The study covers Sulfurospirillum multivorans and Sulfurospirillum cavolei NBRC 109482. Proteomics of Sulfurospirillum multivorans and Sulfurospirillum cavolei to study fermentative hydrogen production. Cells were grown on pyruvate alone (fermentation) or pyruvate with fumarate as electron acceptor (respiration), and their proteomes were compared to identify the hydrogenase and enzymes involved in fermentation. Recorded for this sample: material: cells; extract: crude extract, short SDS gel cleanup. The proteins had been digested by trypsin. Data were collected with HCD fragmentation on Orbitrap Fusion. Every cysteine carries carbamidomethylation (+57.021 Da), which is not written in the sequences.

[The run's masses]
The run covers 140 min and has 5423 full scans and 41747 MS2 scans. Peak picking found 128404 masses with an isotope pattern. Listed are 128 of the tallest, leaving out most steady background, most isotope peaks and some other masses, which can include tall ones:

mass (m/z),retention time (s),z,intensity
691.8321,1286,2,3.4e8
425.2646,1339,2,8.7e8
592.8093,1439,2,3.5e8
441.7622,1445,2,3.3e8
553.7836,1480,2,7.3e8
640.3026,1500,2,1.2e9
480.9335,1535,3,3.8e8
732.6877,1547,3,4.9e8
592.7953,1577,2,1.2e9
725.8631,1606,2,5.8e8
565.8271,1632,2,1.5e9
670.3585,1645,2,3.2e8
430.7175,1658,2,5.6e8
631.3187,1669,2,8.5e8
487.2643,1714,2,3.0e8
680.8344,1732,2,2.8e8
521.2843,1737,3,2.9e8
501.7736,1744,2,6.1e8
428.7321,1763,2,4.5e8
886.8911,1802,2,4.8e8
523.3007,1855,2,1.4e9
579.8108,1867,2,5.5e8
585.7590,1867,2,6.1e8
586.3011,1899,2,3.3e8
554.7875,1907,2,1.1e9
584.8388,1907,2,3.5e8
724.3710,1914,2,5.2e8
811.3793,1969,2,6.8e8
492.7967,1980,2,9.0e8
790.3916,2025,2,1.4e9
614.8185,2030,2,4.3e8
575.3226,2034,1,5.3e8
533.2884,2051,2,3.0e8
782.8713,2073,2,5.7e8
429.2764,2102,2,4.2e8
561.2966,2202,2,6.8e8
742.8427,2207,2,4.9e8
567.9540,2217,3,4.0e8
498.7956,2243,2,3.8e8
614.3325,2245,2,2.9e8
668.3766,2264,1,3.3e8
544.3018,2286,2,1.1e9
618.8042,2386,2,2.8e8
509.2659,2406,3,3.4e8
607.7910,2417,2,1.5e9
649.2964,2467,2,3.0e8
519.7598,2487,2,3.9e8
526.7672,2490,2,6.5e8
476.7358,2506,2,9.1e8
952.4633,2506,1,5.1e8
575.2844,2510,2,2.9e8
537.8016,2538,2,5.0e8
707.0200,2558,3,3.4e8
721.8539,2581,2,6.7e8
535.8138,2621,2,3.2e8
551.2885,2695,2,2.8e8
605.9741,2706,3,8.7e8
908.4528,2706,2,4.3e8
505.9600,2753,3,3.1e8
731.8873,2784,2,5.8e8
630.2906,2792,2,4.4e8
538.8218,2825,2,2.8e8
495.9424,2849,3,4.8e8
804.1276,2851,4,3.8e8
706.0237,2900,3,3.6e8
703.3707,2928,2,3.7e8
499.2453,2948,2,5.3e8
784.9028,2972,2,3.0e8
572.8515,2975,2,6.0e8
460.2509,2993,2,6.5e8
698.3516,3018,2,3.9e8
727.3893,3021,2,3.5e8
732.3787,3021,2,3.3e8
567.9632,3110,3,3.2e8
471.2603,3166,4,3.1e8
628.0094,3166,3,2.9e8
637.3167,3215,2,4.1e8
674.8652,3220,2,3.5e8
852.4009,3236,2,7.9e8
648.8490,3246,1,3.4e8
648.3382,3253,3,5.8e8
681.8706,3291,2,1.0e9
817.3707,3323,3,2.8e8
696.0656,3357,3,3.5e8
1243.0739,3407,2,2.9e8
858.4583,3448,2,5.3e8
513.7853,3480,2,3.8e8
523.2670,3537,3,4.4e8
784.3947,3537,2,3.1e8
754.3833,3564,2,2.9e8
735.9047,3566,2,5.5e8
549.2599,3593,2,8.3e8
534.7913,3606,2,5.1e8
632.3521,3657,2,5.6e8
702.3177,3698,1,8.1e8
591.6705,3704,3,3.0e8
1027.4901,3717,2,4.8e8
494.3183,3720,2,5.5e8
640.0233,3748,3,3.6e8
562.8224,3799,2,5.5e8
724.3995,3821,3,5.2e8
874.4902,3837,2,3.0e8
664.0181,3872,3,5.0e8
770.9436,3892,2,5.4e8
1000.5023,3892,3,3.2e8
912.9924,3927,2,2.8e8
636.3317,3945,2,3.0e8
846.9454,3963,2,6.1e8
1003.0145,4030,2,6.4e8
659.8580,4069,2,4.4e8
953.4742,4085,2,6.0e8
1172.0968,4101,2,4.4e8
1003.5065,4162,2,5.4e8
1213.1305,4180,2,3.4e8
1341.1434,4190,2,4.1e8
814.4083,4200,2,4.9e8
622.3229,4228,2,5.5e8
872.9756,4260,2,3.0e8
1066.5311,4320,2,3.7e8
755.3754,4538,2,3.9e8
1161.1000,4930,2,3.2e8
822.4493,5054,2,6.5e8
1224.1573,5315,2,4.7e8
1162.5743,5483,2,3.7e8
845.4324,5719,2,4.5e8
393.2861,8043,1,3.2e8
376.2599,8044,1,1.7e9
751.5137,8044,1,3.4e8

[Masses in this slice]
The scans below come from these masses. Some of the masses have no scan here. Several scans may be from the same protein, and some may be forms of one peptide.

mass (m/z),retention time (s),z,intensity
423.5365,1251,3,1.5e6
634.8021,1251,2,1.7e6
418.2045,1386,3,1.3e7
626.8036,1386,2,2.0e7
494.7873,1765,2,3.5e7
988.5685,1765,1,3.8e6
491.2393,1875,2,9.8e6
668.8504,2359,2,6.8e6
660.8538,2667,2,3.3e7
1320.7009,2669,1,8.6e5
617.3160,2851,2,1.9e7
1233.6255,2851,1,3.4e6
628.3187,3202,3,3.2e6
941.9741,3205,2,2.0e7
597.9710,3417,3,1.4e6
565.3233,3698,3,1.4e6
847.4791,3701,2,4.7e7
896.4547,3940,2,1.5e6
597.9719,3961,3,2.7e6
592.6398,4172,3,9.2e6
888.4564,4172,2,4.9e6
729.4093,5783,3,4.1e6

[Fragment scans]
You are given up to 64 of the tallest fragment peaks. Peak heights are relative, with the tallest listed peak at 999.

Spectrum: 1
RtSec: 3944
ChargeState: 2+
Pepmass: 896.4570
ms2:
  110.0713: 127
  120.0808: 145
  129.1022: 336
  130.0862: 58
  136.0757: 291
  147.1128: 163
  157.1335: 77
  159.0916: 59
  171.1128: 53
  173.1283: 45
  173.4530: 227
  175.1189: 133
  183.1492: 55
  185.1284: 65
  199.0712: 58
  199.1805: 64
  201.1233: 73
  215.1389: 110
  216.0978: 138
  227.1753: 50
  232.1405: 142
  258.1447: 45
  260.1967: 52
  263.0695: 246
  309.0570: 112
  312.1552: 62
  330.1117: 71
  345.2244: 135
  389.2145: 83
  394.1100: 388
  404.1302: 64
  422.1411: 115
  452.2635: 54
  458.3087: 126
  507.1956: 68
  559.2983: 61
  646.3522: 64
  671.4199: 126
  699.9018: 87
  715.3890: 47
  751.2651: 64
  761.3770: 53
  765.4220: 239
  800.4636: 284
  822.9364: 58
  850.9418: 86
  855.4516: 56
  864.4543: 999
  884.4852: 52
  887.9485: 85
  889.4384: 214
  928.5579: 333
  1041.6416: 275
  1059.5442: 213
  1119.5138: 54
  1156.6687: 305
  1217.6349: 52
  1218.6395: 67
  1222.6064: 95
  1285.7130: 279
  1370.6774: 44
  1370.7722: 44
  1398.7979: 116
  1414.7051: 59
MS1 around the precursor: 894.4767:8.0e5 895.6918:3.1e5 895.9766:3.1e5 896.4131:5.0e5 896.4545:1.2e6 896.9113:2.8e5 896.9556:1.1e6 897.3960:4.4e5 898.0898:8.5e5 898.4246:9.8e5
ID: M(+15.99)DMLEDLKENVILGR (99%)
Protein: DNA-directed RNA polymerase subunit beta' (rpoC, A0AA86AKX5)
Peak assignments:
171.1128  internal-LG
175.1189  y1
199.0712  b2-CH4SO
199.1805  internal-IL-CO
227.1753  internal-IL
232.1405  y2
258.1447  internal-KE
263.0695  b2
330.1117  b3-CH4SO
345.2244  y3
394.1100  b3
458.3087  y4
507.1956  b4
671.4199  y6
699.9018  y12++
751.2651  b6
765.4220  y13++
800.4636  y7
822.9364  y14++
864.4543  p-CH4SO++
928.5579  y8
1041.6416  y9
1156.6687  y10
1285.7130  y11
1398.7979  y12

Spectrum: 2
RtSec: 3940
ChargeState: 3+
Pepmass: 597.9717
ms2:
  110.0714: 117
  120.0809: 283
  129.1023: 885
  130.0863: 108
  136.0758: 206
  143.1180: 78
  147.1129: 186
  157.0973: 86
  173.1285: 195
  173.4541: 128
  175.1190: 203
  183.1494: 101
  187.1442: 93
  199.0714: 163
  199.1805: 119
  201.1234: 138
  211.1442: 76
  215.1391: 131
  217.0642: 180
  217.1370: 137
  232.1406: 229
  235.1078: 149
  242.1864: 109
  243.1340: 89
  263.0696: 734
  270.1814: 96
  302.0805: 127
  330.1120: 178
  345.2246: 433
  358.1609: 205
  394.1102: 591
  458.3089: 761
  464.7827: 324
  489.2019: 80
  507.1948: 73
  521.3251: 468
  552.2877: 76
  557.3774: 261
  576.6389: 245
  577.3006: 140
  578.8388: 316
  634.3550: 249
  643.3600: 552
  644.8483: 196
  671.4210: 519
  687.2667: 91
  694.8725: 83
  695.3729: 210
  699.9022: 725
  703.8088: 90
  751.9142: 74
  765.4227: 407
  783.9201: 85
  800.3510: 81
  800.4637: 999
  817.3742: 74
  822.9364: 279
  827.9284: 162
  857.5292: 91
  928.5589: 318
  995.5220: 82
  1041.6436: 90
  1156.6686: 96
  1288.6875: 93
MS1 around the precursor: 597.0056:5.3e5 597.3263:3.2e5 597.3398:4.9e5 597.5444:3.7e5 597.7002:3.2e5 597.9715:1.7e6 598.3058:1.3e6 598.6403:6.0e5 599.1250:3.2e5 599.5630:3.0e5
The same neutral mass as scan 1, in a different charge state and at about the same time. Recurring here: that scan's y6, y7, y8, y9, y10, y12++, y13++ and y14++.
ID: M(+15.99)DMLEDLKENVILGR (99%)
Protein: DNA-directed RNA polymerase subunit beta' (rpoC, A0AA86AKX5)
Peak assignments:
175.1190  y1
199.0714  b2-CH4SO
215.1391  internal-LE-CO
232.1406  y2
242.1864  internal-LK
243.1340  internal-LE
263.0696  b2
330.1120  b3-CH4SO
345.2246  y3
358.1609  internal-LED
394.1102  b3
458.3089  y4
464.7827  y8++
489.2019  internal-DMLE
507.1948  b4
521.3251  y9++
557.3774  y5
576.6389  p-CH4SO+++
578.8388  y10++
634.3550  y11-H2O++
643.3600  y11++
671.4210  y6
687.2667  b6-CH4SO
699.9022  y12++
765.4227  y13++
800.3510  b7-CH4SO
800.4637  y7
822.9364  y14++
928.5589  y8
1041.6436  y9
1156.6686  y10

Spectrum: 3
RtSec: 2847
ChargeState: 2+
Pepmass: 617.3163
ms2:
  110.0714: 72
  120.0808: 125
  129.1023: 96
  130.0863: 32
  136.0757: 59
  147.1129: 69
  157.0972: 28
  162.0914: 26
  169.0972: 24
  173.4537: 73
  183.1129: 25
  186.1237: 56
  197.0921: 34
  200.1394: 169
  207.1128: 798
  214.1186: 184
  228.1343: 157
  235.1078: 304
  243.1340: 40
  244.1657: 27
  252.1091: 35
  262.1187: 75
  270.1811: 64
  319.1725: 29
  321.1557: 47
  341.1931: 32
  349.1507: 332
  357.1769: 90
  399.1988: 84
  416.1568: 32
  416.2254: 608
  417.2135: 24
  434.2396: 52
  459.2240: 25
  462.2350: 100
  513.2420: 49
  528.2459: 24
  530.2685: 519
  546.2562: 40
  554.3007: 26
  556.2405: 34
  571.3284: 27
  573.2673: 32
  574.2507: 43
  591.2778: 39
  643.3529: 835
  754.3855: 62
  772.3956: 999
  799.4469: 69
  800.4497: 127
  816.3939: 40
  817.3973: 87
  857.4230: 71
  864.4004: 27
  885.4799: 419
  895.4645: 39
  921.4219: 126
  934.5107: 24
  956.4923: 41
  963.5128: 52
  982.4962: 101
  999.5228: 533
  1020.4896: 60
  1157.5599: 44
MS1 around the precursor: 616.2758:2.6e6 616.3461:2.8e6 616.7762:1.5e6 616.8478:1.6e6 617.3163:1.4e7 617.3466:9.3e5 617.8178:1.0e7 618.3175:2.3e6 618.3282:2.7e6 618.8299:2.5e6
ID: SFNLELNPSRG (99%)
Protein: DNA-directed RNA polymerase subunit beta' (rpoC, A0AA86AKX5)
Peak assignments:
120.0808  immonium F
200.1394  internal-NL-CO
207.1128  a2
228.1343  internal-NL
235.1078  b2
243.1340  internal-LE
262.1187  internal-FN
319.1725  y3
321.1557  a3
341.1931  internal-PSR
349.1507  b3
357.1769  internal-NLE
399.1988  y4-NH3
416.2254  y4
434.2396  y8-H2O++
462.2350  b4
513.2420  y5-NH3
530.2685  y5
573.2673  b5-H2O
574.2507  b5-NH3
591.2778  b5
643.3529  y6
754.3855  y7-H2O
772.3956  y7
885.4799  y8
982.4962  y9-NH3
999.5228  y9

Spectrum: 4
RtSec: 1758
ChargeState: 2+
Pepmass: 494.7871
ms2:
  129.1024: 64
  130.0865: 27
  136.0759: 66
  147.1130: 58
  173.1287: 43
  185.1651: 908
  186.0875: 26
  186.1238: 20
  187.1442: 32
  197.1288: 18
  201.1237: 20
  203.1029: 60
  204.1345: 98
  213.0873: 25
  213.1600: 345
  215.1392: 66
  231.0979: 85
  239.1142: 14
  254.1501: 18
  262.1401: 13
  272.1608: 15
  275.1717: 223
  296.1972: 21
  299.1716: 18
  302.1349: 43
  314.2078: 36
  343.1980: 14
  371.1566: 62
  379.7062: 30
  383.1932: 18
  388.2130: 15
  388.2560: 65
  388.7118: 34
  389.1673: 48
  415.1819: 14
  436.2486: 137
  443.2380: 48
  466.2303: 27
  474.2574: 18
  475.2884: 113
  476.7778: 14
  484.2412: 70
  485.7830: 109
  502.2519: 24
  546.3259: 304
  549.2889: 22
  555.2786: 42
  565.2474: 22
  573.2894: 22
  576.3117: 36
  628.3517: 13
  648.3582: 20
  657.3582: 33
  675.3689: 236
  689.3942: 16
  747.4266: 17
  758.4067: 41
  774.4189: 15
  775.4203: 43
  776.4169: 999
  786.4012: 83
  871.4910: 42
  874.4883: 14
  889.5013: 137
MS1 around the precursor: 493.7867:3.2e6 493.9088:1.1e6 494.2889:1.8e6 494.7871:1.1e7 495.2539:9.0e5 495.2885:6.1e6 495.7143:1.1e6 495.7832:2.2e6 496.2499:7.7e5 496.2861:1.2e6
ID: VLTEASIAGK (99%)
Protein: DNA-directed RNA polymerase subunit beta' (rpoC, A0AA86AKX5)
Peak assignments:
129.1024  y1-H2O
130.0865  y1-NH3
147.1130  y1
173.1287  internal-SI-CO
185.1651  a2
186.1238  y2-H2O
187.1442  internal-LT-CO
197.1288  internal-LT-H2O
201.1237  internal-SI
203.1029  internal-TE-CO
204.1345  y2
213.0873  internal-TE-H2O
213.1600  b2
215.1392  internal-LT
231.0979  internal-TE
254.1501  internal-ASI-H2O
272.1608  internal-ASI
275.1717  y3
296.1972  b3-H2O
302.1349  internal-TEA
314.2078  b3
343.1980  internal-ASIA
379.7062  y8-H2O++
388.2560  y4
388.7118  y8++
389.1673  internal-TEAS
436.2486  y9-H2O++
475.2884  y5
485.7830  p-H2O++
546.3259  y6
657.3582  y7-H2O
675.3689  y7
758.4067  y8-H2O
776.4169  y8
871.4910  y9-H2O
889.5013  y9

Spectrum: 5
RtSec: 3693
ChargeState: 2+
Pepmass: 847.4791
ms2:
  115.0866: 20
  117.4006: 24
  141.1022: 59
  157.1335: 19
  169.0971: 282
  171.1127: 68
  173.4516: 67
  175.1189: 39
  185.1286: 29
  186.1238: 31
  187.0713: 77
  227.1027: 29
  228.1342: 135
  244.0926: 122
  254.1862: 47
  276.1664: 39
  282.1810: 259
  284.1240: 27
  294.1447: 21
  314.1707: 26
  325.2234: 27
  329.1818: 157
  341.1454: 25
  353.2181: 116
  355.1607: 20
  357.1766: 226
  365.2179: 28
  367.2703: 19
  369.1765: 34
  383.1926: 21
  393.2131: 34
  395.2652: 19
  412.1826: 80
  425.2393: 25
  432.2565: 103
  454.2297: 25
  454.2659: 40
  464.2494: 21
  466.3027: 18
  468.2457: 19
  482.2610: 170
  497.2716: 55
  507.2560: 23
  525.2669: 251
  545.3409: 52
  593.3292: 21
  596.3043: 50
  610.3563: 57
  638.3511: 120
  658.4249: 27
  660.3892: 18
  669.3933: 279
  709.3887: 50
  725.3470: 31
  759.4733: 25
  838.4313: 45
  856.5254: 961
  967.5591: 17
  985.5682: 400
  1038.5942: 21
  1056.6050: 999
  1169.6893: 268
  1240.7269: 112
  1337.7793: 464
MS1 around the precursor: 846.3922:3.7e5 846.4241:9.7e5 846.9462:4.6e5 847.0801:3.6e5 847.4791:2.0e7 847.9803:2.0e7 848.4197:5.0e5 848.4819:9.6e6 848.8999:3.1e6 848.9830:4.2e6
ID: IGGEPAIAEPTLLGVTR (99%)
Protein: DNA-directed RNA polymerase subunit beta' (rpoC, A0AA86AKX5)
Peak assignments:
141.1022  internal-PA-CO
157.1335  internal-AI-CO
169.0971  internal-PA
171.1127  b2
175.1189  y1
185.1286  internal-AI
187.0713  internal-GE
227.1027  internal-EP
228.1342  b3
244.0926  internal-GGE
276.1664  y2
282.1810  internal-PAI
284.1240  internal-GEP
314.1707  internal-IAE
329.1818  a4
341.1454  internal-GGEP
353.2181  internal-PAIA
355.1607  internal-GEPA
357.1766  b4
432.2565  y4
454.2297  b5
482.2610  internal-PAIAE
497.2716  a6
507.2560  b6-H2O
525.2669  b6
545.3409  y5
610.3563  a7
638.3511  b7
658.4249  y6
660.3892  y13-H2O++
669.3933  y13++
709.3887  b8
759.4733  y7
838.4313  b9
856.5254  y8
967.5591  y9-H2O
985.5682  y9
1038.5942  y10-H2O
1056.6050  y10
1169.6893  y11
1240.7269  y12
1337.7793  y13

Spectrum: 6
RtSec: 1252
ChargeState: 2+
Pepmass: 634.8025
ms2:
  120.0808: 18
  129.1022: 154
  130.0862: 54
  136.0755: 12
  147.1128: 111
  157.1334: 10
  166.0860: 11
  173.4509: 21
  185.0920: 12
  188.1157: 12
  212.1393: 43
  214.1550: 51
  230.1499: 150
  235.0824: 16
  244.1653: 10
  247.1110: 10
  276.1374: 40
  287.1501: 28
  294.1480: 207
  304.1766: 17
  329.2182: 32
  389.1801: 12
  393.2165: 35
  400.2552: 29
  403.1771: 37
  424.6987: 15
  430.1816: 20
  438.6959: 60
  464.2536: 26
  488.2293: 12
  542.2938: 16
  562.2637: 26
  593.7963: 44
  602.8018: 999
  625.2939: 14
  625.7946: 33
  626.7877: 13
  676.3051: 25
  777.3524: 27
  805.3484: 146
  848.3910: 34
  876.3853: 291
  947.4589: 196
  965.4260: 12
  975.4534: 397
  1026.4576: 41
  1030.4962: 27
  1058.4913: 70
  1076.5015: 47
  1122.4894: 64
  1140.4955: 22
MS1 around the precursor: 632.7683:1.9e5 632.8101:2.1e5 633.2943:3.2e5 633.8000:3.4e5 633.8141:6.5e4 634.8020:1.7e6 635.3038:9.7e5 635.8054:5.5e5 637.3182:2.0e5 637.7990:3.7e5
ID: FREENEAVM(+15.99)K (99%)
Protein: DNA-directed RNA polymerase subunit beta' (rpoC, A0AA86AKX5)
Peak assignments:
120.0808  immonium F
129.1022  y1-H2O
130.0862  y1-NH3
147.1128  y1
230.1499  y2-CH4SO
247.1110  internal-VM(+15.99)
276.1374  y2-H2O
287.1501  b2-NH3
294.1480  y2
304.1766  b2
329.2182  y3-CH4SO
393.2165  y3
400.2552  y4-CH4SO
403.1771  b6++
430.1816  b7-NH3++
438.6959  b7++
464.2536  y4
488.2293  b8++
562.2637  b4
602.8018  p-CH4SO++
625.7946  p-H2O++
676.3051  b5
777.3524  a6
805.3484  b6
848.3910  a7
876.3853  b7
947.4589  a8
965.4260  y8
975.4534  b8
1058.4913  b9-CH4SO
1122.4894  b9

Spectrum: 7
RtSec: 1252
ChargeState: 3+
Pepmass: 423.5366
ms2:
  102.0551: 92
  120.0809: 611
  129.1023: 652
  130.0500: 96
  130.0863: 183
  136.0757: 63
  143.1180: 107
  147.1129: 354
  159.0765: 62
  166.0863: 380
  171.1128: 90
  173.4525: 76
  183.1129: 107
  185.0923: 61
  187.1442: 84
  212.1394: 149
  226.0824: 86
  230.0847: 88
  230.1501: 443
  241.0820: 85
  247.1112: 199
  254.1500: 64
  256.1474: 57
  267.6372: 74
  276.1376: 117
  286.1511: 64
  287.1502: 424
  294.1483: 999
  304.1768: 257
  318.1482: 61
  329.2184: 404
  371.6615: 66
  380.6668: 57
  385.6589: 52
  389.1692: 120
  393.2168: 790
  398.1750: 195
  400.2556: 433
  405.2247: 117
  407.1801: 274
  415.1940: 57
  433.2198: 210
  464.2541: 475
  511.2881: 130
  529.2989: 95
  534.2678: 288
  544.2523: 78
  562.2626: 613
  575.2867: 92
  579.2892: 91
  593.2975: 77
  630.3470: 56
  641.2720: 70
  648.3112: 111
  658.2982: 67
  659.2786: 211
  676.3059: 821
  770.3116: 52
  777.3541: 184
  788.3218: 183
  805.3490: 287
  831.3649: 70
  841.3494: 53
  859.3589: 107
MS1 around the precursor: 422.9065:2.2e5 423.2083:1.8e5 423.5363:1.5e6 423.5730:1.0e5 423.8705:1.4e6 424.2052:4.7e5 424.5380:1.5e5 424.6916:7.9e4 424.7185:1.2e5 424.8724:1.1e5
Same neutral mass as scan 6, in a different charge state and at about the same time. The peaks in common include that scan's b2, b4, b5, b6, y1, y2, y3 and y4.
ID: FREENEAVM(+15.99)K (99%)
Protein: DNA-directed RNA polymerase subunit beta' (rpoC, A0AA86AKX5)
Peak assignments:
102.0551  immonium E
120.0809  immonium F
129.1023  y1-H2O
130.0863  y1-NH3
143.1180  internal-AV-CO
147.1129  y1
171.1128  internal-AV
230.1501  y2-CH4SO
247.1112  internal-VM(+15.99)
276.1376  y2-H2O
286.1511  internal-RE
287.1502  b2-NH3
294.1483  y2
304.1768  b2
318.1482  internal-AVM(+15.99)
329.2184  y3-CH4SO
393.2168  y3
400.2556  y4-CH4SO
405.2247  a3
415.1940  internal-REE
433.2198  b3
464.2541  y4
529.2989  y5-CH4SO
534.2678  a4
544.2523  b4-H2O
562.2626  b4
575.2867  y5-H2O
593.2975  y5
648.3112  a5
658.2982  b5-H2O
659.2786  b5-NH3
676.3059  b5
777.3541  a6
788.3218  b6-NH3
805.3490  b6
859.3589  b7-NH3

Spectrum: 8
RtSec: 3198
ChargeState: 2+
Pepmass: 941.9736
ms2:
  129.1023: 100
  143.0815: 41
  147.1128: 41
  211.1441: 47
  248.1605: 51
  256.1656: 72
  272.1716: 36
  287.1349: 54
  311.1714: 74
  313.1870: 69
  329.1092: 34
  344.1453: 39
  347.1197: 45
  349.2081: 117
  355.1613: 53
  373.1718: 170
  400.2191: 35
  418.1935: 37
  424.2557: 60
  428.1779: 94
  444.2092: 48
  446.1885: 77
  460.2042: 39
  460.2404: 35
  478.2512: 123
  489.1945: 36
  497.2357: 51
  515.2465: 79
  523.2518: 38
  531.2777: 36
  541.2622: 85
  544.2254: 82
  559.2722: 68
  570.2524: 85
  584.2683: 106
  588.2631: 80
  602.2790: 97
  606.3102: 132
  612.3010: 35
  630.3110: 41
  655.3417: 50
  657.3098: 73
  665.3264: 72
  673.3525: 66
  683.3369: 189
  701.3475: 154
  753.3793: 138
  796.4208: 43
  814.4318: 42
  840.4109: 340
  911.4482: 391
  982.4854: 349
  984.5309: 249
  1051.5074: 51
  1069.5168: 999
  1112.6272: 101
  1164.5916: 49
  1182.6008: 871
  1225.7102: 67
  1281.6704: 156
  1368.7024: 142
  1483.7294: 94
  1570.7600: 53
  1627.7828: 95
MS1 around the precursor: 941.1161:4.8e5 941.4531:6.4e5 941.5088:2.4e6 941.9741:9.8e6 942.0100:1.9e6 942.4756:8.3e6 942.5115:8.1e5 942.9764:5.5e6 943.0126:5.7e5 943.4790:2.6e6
ID: AAIGSDSVISAASFQETTK (99%)
Protein: DNA-directed RNA polymerase subunit beta' (rpoC, A0AA86AKX5)
Peak assignments:
129.1023  y1-H2O
143.0815  b2
147.1128  y1
248.1605  y2
256.1656  b3
313.1870  b4
347.1197  internal-GSDS
349.2081  y3
373.1718  internal-IGSD
400.2191  b5
460.2042  internal-QETT
460.2404  y4-H2O
478.2512  y4
497.2357  b6-H2O
515.2465  b6
584.2683  b7-H2O
602.2790  b7
606.3102  y5
673.3525  a8
683.3369  b8-H2O
701.3475  b8
753.3793  y6
796.4208  b9-H2O
814.4318  b9
840.4109  y7
911.4482  y8
982.4854  y9
1051.5074  y10-H2O
1069.5168  y10
1164.5916  y11-H2O
1182.6008  y11
1281.6704  y12
1368.7024  y13
1483.7294  y14
1570.7600  y15
1627.7828  y16

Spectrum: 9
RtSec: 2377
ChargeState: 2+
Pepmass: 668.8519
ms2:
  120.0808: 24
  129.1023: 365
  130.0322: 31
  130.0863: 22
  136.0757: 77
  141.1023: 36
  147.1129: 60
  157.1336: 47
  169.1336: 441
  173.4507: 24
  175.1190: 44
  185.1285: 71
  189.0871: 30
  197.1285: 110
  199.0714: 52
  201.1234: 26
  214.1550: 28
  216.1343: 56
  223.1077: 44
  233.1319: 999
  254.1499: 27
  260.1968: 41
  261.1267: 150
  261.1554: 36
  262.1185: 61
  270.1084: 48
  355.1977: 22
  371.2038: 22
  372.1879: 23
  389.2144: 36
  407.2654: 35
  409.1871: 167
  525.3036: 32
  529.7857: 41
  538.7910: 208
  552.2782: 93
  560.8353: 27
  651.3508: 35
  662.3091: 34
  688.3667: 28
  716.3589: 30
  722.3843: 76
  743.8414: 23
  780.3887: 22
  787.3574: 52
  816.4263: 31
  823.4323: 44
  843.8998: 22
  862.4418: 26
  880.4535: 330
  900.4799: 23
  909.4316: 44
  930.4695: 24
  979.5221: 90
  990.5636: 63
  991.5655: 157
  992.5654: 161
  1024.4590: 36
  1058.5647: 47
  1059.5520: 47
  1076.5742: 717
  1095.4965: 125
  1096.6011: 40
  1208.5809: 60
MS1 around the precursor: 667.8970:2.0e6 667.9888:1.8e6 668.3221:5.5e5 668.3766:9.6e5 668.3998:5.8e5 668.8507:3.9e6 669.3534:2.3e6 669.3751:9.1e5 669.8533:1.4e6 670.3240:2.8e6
ID: M(+15.99)IPVGTGLYQNK (99%)
Protein: DNA-directed RNA polymerase subunit beta' (rpoC, A0AA86AKX5)
Peak assignments:
129.1023  y1-H2O
130.0863  y1-NH3
136.0757  immonium Y
147.1129  y1
197.1285  b2-CH4SO
233.1319  a2
254.1499  internal-PVG
261.1267  b2
261.1554  y2
355.1977  internal-PVGT
371.2038  y3-H2O
372.1879  y3-NH3
389.2144  y3
525.3036  internal-PVGTGL
529.7857  y10-H2O++
538.7910  y10++
552.2782  y4
722.3843  y6
823.4323  y7
862.4418  y8-H2O
880.4535  y8
930.4695  b9-H2O
979.5221  y9
1058.5647  y10-H2O
1059.5520  y10-NH3
1076.5742  y10

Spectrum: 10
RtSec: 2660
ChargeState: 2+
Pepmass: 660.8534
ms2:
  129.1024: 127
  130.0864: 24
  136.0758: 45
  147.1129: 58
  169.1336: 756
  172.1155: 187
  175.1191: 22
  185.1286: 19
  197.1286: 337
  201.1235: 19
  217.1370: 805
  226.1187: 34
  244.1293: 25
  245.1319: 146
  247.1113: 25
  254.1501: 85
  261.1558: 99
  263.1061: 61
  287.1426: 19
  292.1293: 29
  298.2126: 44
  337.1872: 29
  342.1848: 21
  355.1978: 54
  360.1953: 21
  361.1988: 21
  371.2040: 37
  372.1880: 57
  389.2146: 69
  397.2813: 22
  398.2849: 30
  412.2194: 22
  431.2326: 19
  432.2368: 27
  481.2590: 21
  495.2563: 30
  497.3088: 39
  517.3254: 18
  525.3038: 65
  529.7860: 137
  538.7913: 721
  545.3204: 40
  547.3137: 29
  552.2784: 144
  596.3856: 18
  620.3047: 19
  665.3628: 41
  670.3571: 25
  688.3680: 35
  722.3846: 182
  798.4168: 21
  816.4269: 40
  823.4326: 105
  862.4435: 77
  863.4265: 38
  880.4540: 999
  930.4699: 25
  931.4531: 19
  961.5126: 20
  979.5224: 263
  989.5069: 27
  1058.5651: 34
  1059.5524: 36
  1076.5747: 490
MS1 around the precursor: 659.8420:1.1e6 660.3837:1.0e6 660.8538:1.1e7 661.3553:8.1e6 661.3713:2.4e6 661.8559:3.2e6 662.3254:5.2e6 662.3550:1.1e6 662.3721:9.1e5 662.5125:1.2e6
Compared with scan 9, this peptide measures about 16.00 Da lighter. Recurring here: that scan's y3, y4, y6, y7, y8, y9, y10 and y10++. Shifted by that mass: that scan's b2 to 245.1319.
ID: MIPVGTGLYQNK (99%)
Protein: DNA-directed RNA polymerase subunit beta' (rpoC, A0AA86AKX5)
Peak assignments:
129.1024  y1-H2O
130.0864  y1-NH3
136.0758  immonium Y
147.1129  y1
169.1336  internal-PV-CO
197.1286  internal-PV
217.1370  a2
244.1293  y2-NH3
245.1319  b2
254.1501  internal-PVG
261.1558  y2
292.1293  internal-YQ
342.1848  b3
355.1978  internal-PVGT
371.2040  y3-H2O
372.1880  y3-NH3
389.2146  y3
412.2194  y7++
481.2590  y9-H2O++
525.3038  internal-PVGTGL
529.7860  y10-H2O++
538.7913  y10++
552.2784  y4
665.3628  y5
722.3846  y6
823.4326  y7
862.4435  y8-H2O
863.4265  y8-NH3
880.4540  y8
961.5126  y9-H2O
979.5224  y9
1058.5651  y10-H2O
1059.5524  y10-NH3
1076.5747  y10

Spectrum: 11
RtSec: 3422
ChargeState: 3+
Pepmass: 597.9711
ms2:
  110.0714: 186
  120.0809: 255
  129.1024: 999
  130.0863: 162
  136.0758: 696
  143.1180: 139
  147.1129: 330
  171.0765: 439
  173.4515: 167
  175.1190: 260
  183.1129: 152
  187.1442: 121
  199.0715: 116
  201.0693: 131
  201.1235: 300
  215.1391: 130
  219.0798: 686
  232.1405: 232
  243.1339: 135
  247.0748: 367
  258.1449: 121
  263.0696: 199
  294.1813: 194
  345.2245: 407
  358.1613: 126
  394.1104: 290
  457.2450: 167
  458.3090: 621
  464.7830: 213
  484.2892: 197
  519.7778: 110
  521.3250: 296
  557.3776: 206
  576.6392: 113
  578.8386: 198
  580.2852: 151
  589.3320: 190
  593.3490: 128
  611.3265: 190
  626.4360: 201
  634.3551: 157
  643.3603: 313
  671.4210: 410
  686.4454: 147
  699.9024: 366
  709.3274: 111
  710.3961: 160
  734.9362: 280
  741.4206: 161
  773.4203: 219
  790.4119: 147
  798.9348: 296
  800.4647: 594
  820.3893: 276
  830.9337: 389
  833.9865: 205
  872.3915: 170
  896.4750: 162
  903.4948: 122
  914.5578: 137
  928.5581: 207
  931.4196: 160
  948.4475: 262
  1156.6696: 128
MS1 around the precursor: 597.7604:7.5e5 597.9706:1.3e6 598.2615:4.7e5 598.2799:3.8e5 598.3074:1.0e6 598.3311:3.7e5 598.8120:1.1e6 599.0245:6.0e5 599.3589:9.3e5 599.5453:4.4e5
Same precursor as scan 2, but 9 min earlier. A modification may sit on another residue here, which would move the fragments between the two sites. Shared peaks include scan 2's y7, y8, y8++, y9++, y10, y10++, y11++ and y12++.
ID: MDM(+15.99)LEDLKENVILGR (99%)
Protein: DNA-directed RNA polymerase subunit beta' (rpoC, A0AA86AKX5)
Peak assignments:
175.1190  y1
215.1391  internal-LE-CO
219.0798  a2
232.1405  y2
243.1339  internal-LE
247.0748  b2
258.1449  internal-KE
263.0696  internal-DM(+15.99)
345.2245  y3
358.1613  internal-LED
394.1104  b3
458.3090  y4
464.7830  y8++
521.3250  y9++
557.3776  y5
576.6392  p-CH4SO+++
578.8386  y10++
634.3551  y11-H2O++
643.3603  y11++
671.4210  y6
699.9024  y12++
741.4206  y13-CH4SO++
773.4203  y13++
798.9348  y14-CH4SO++
800.4647  y7
830.9337  y14++
928.5581  y8
1156.6696  y10

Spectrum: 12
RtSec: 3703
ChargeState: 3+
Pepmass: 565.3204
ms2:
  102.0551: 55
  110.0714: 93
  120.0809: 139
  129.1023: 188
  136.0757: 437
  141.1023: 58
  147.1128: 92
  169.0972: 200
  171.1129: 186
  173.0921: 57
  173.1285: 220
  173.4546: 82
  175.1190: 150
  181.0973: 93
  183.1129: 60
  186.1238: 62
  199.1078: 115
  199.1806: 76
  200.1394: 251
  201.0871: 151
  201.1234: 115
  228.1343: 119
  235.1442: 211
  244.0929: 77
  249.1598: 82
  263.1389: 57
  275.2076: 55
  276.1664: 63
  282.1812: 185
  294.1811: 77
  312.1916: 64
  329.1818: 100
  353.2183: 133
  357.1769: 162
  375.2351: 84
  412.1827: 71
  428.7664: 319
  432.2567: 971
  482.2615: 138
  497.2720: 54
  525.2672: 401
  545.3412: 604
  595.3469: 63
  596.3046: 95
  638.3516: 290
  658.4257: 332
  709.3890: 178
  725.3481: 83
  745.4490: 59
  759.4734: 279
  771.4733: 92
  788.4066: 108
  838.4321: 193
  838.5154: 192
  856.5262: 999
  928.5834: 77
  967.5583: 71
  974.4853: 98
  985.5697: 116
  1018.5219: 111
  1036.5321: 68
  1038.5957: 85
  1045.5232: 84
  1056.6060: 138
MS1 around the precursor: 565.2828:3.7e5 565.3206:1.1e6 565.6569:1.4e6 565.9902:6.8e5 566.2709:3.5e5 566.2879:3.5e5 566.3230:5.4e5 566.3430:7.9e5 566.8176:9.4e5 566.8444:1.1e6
The same neutral mass as scan 5, at another charge and at about the same time. Recurring here: scan 5's y2, y4, y5, y6, y7, y8, y9 and y10.
ID: IGGEPAIAEPTLLGVTR (99%)
Protein: DNA-directed RNA polymerase subunit beta' (rpoC, A0AA86AKX5)
Peak assignments:
102.0551  immonium E
141.1023  internal-PA-CO
169.0972  internal-PA
171.1129  b2
173.0921  internal-AE-CO
173.1285  internal-VT-CO
175.1190  y1
181.0973  internal-PT-H2O
183.1129  internal-VT-H2O
199.1078  internal-PT
200.1394  a3
201.0871  internal-AE
201.1234  internal-VT
228.1343  b3
244.0929  internal-GGE
276.1664  y2
282.1812  internal-PAI
294.1811  internal-PTL-H2O
312.1916  internal-PTL
329.1818  a4
353.2183  internal-PAIA
357.1769  b4
375.2351  y3
428.7664  y8++
432.2567  y4
482.2615  internal-PAIAE
497.2720  a6
525.2672  b6
545.3412  y5
638.3516  b7
658.4257  y6
709.3890  b8
759.4734  y7
838.4321  b9
838.5154  y8-H2O
856.5262  y8
967.5583  y9-H2O
985.5697  y9
1018.5219  b11-H2O
1036.5321  b11
1038.5957  y10-H2O
1056.6060  y10

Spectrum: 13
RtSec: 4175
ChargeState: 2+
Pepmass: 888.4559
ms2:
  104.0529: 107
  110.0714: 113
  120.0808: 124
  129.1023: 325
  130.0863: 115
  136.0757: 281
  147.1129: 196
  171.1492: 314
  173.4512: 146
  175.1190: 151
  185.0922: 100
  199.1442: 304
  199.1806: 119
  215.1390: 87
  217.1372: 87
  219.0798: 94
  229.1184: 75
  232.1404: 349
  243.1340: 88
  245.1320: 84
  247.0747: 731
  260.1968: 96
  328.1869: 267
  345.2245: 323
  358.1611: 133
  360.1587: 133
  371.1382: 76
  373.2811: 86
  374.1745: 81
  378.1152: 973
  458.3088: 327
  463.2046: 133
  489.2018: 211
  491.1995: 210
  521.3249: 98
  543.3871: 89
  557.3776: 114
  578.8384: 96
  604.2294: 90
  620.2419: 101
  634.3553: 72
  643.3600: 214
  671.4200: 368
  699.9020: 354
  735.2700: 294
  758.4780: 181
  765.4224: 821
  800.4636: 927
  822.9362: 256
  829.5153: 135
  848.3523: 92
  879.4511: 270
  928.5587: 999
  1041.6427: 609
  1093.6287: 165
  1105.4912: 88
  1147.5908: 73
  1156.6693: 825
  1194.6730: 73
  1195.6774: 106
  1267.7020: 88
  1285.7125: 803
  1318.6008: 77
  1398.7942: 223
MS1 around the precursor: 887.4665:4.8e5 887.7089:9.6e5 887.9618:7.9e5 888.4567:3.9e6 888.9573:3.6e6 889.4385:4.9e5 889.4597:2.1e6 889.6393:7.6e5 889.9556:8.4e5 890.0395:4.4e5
Relative to scan 11, this peptide measures about 15.99 Da lighter. Shared peaks include that scan's y6, y7, y8, y9++, y10, y10++, y11++ and y12++. Shifted by that mass, divided by the ion's charge: scan 11's b3 to 378.1152, y13++ to 765.4224, y14++ to 822.9362.
ID: MDMLEDLKENVILGR (99%)
Protein: DNA-directed RNA polymerase subunit beta' (rpoC, A0AA86AKX5)
Peak assignments:
104.0529  immonium M
175.1190  y1
215.1390  internal-LE-CO
217.1372  internal-ML-CO
219.0798  a2
229.1184  internal-DL
232.1404  y2
243.1340  internal-LE
245.1320  internal-ML
247.0747  b2
345.2245  y3
358.1611  internal-LED
360.1587  internal-DML
374.1745  internal-MLE
378.1152  b3
458.3088  y4
463.2046  a4
489.2018  internal-DMLE
491.1995  b4
521.3249  y9++
557.3776  y5
578.8384  y10++
620.2419  b5
634.3553  y11-H2O++
643.3600  y11++
671.4200  y6
699.9020  y12++
735.2700  b6
765.4224  y13++
800.4636  y7
822.9362  y14++
848.3523  b7
879.4511  p-H2O++
928.5587  y8
1041.6427  y9
1105.4912  b9
1156.6693  y10
1267.7020  y11-H2O
1285.7125  y11
1318.6008  b11
1398.7942  y12
Probable second peptide in the scan: VVEMQSEGGAAGTVHGSLQAGALTTTYTASQGLLLK [z=4] - y1 147.1129, b2 199.1442, y2 260.1968, b3 328.1869, y3 373.2811, y5 543.3871, y7 758.4780, y8 829.5153, y10 1093.6287, y11 1194.6730

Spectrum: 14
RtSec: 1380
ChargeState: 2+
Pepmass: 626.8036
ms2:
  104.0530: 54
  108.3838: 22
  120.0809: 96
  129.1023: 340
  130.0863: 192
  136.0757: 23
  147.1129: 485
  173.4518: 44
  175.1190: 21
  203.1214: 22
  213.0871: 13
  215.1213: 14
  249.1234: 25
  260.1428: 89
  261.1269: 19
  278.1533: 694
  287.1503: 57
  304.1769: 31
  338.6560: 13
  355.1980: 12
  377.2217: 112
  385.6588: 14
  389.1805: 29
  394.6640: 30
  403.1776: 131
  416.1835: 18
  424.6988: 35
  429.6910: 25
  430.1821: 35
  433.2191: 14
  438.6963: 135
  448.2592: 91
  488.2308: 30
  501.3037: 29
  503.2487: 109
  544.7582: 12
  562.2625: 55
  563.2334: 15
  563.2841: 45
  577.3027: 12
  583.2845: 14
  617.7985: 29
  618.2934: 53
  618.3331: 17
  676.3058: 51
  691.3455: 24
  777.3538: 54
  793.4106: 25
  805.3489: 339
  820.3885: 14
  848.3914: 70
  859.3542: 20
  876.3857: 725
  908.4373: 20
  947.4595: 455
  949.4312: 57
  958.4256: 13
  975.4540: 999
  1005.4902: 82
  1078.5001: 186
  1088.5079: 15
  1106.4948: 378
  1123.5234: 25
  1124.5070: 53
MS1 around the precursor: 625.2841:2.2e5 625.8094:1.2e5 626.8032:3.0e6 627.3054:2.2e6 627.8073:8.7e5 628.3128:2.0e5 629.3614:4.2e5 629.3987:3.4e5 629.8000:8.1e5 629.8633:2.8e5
Compared with scan 7, this peptide measures about 16.00 Da lighter. Shared peaks include that scan's b2, b3, b4, b5, b6 and y1. Shifted by that mass: that scan's y2 to 278.1533, y3 to 377.2217, y4 to 448.2592, y5 to 577.3027.
ID: FREENEAVMK (99%)
Protein: DNA-directed RNA polymerase subunit beta' (rpoC, A0AA86AKX5)
Peak assignments:
104.0530  immonium M
120.0809  immonium F
129.1023  y1-H2O
130.0863  y1-NH3
147.1129  y1
260.1428  y2-H2O
261.1269  y2-NH3
278.1533  y2
287.1503  b2-NH3
304.1769  b2
338.6560  b5++
377.2217  y3
394.6640  b6-NH3++
403.1776  b6++
429.6910  b7-H2O++
430.1821  b7-NH3++
433.2191  b3
438.6963  b7++
448.2592  y4
488.2308  b8++
544.7582  y9-NH3++
562.2625  b4
577.3027  y5
617.7985  p-H2O++
618.2934  p-NH3++
676.3058  b5
691.3455  y6
777.3538  a6
805.3489  b6
820.3885  y7
848.3914  a7
859.3542  b7-NH3
876.3857  b7
947.4595  a8
949.4312  y8
958.4256  b8-NH3
975.4540  b8
1078.5001  a9
1088.5079  y9-NH3
1106.4948  b9

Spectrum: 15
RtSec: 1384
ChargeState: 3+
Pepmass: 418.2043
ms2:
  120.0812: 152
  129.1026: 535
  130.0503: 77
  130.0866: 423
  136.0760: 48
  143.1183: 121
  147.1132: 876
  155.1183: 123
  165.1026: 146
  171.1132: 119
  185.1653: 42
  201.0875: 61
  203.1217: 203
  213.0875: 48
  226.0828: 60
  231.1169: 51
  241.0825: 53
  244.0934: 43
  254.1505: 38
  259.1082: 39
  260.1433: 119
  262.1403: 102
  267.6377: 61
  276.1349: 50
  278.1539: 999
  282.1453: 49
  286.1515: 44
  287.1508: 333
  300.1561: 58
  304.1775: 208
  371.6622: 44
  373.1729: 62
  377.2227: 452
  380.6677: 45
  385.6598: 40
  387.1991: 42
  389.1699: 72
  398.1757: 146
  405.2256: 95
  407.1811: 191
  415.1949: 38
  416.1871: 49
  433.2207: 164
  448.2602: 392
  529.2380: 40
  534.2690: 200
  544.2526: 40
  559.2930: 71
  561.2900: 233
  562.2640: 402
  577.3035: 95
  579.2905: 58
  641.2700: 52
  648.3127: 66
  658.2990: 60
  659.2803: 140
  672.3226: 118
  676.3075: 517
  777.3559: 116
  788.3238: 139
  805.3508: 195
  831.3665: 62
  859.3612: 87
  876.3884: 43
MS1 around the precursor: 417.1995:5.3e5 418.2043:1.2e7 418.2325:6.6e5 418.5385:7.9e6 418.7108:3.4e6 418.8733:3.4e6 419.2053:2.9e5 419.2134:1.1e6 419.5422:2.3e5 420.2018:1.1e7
The same neutral mass as scan 14, at another charge and at about the same time. Shared peaks include scan 14's b5, b6, b7, y1, y2, y3, y4 and y5.
ID: FREENEAVMK (99%)
Protein: DNA-directed RNA polymerase subunit beta' (rpoC, A0AA86AKX5)
Peak assignments:
120.0812  immonium F
129.1026  y1-H2O
130.0866  y1-NH3
143.1183  internal-AV-CO
147.1132  y1
171.1132  internal-AV
201.0875  internal-EA
203.1217  internal-VM-CO
226.0828  internal-EN-H2O
231.1169  internal-VM
244.0934  internal-EN
260.1433  y2-H2O
278.1539  y2
282.1453  internal-EAV-H2O
286.1515  internal-RE
287.1508  b2-NH3
300.1561  internal-EAV
304.1775  b2
377.2227  y3
405.2256  a3
415.1949  internal-REE
433.2207  b3
448.2602  y4
529.2380  internal-REEN
534.2690  a4
544.2526  b4-H2O
559.2930  y5-H2O
562.2640  b4
577.3035  y5
648.3127  a5
658.2990  b5-H2O
659.2803  b5-NH3
676.3075  b5
777.3559  a6
788.3238  b6-NH3
805.3508  b6
859.3612  b7-NH3
876.3884  b7

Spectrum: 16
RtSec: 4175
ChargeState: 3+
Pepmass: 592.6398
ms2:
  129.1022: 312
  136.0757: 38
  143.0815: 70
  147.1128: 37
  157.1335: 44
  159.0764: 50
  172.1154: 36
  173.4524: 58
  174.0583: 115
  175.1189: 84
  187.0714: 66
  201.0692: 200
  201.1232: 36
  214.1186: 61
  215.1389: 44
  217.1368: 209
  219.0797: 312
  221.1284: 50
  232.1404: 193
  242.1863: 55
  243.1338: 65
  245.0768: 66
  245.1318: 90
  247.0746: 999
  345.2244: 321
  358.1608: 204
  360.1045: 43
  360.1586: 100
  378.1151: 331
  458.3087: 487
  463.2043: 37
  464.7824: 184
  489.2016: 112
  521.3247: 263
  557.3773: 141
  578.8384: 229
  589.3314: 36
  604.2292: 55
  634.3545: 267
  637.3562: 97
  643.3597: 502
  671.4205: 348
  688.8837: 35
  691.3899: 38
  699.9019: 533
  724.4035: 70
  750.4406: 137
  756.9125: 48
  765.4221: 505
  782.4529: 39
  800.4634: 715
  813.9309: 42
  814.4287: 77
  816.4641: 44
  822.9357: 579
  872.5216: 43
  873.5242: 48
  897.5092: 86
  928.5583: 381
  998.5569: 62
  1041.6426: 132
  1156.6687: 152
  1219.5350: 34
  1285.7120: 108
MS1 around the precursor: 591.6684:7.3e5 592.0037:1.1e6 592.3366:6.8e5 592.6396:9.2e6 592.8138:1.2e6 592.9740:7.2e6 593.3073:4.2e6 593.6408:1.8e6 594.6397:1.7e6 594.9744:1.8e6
Same neutral mass as scan 13, at another charge and at about the same time. Shared peaks include that scan's y9++, y10, y10++, y11, y11++, y12++, y13++ and y14++.
ID: MDMLEDLKENVILGR (99%)
Protein: DNA-directed RNA polymerase subunit beta' (rpoC, A0AA86AKX5)
Peak assignments:
175.1189  y1
214.1186  internal-NV
215.1389  internal-LE-CO
217.1368  internal-ML-CO
219.0797  a2
232.1404  y2
242.1863  internal-LK
243.1338  internal-LE
245.0768  internal-ED
245.1318  internal-ML
247.0746  b2
345.2244  y3
358.1608  internal-LED
360.1045  b3-H2O
360.1586  internal-DML
378.1151  b3
458.3087  y4
464.7824  y8++
489.2016  internal-DMLE
521.3247  y9++
557.3773  y5
578.8384  y10++
634.3545  y11-H2O++
643.3597  y11++
671.4205  y6
691.3899  y12-NH3++
699.9019  y12++
756.9125  y13-NH3++
765.4221  y13++
782.4529  y7-H2O
800.4634  y7
813.9309  y14-H2O++
814.4287  y14-NH3++
822.9357  y14++
928.5583  y8
1041.6426  y9
1156.6687  y10
1219.5350  b10
1285.7120  y11
Probable second peptide in the scan: GETFLTFLEK [z=2] - y1 147.1128, b2 187.0714, y5 637.3562, y6 750.4406, y7 897.5092, y8 998.5569

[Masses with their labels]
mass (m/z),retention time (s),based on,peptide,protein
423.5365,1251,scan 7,FREENEAVM(+15.99)K,rpoC
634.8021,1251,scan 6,FREENEAVM(+15.99)K,rpoC
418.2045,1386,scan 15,FREENEAVMK,rpoC
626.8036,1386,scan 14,FREENEAVMK,rpoC
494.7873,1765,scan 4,VLTEASIAGK,rpoC
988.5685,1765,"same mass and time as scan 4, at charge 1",VLTEASIAGK,rpoC
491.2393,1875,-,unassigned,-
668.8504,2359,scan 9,M(+15.99)IPVGTGLYQNK,rpoC
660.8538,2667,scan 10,MIPVGTGLYQNK,rpoC
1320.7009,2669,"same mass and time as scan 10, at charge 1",MIPVGTGLYQNK,rpoC
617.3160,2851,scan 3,SFNLELNPSRG,rpoC
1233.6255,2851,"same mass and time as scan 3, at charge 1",SFNLELNPSRG,rpoC
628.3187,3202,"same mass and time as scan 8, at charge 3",AAIGSDSVISAASFQETTK,rpoC
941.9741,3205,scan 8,AAIGSDSVISAASFQETTK,rpoC
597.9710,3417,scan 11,MDM(+15.99)LEDLKENVILGR,rpoC
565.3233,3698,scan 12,IGGEPAIAEPTLLGVTR,rpoC
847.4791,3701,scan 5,IGGEPAIAEPTLLGVTR,rpoC
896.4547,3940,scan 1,M(+15.99)DMLEDLKENVILGR,rpoC
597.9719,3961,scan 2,M(+15.99)DMLEDLKENVILGR,rpoC
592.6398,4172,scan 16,MDMLEDLKENVILGR,rpoC
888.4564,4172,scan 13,MDMLEDLKENVILGR,rpoC
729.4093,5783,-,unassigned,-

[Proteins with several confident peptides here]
- Scans 1, 2, 3, 4, 5, 6, 7, 8, 9, 10, 11, 12, 13, 14, 15 and 16: 7 peptides of DNA-directed RNA polymerase subunit beta' (rpoC, A0AA86AKX5). These scans cover residues 1415-1508 of its 1508 residues.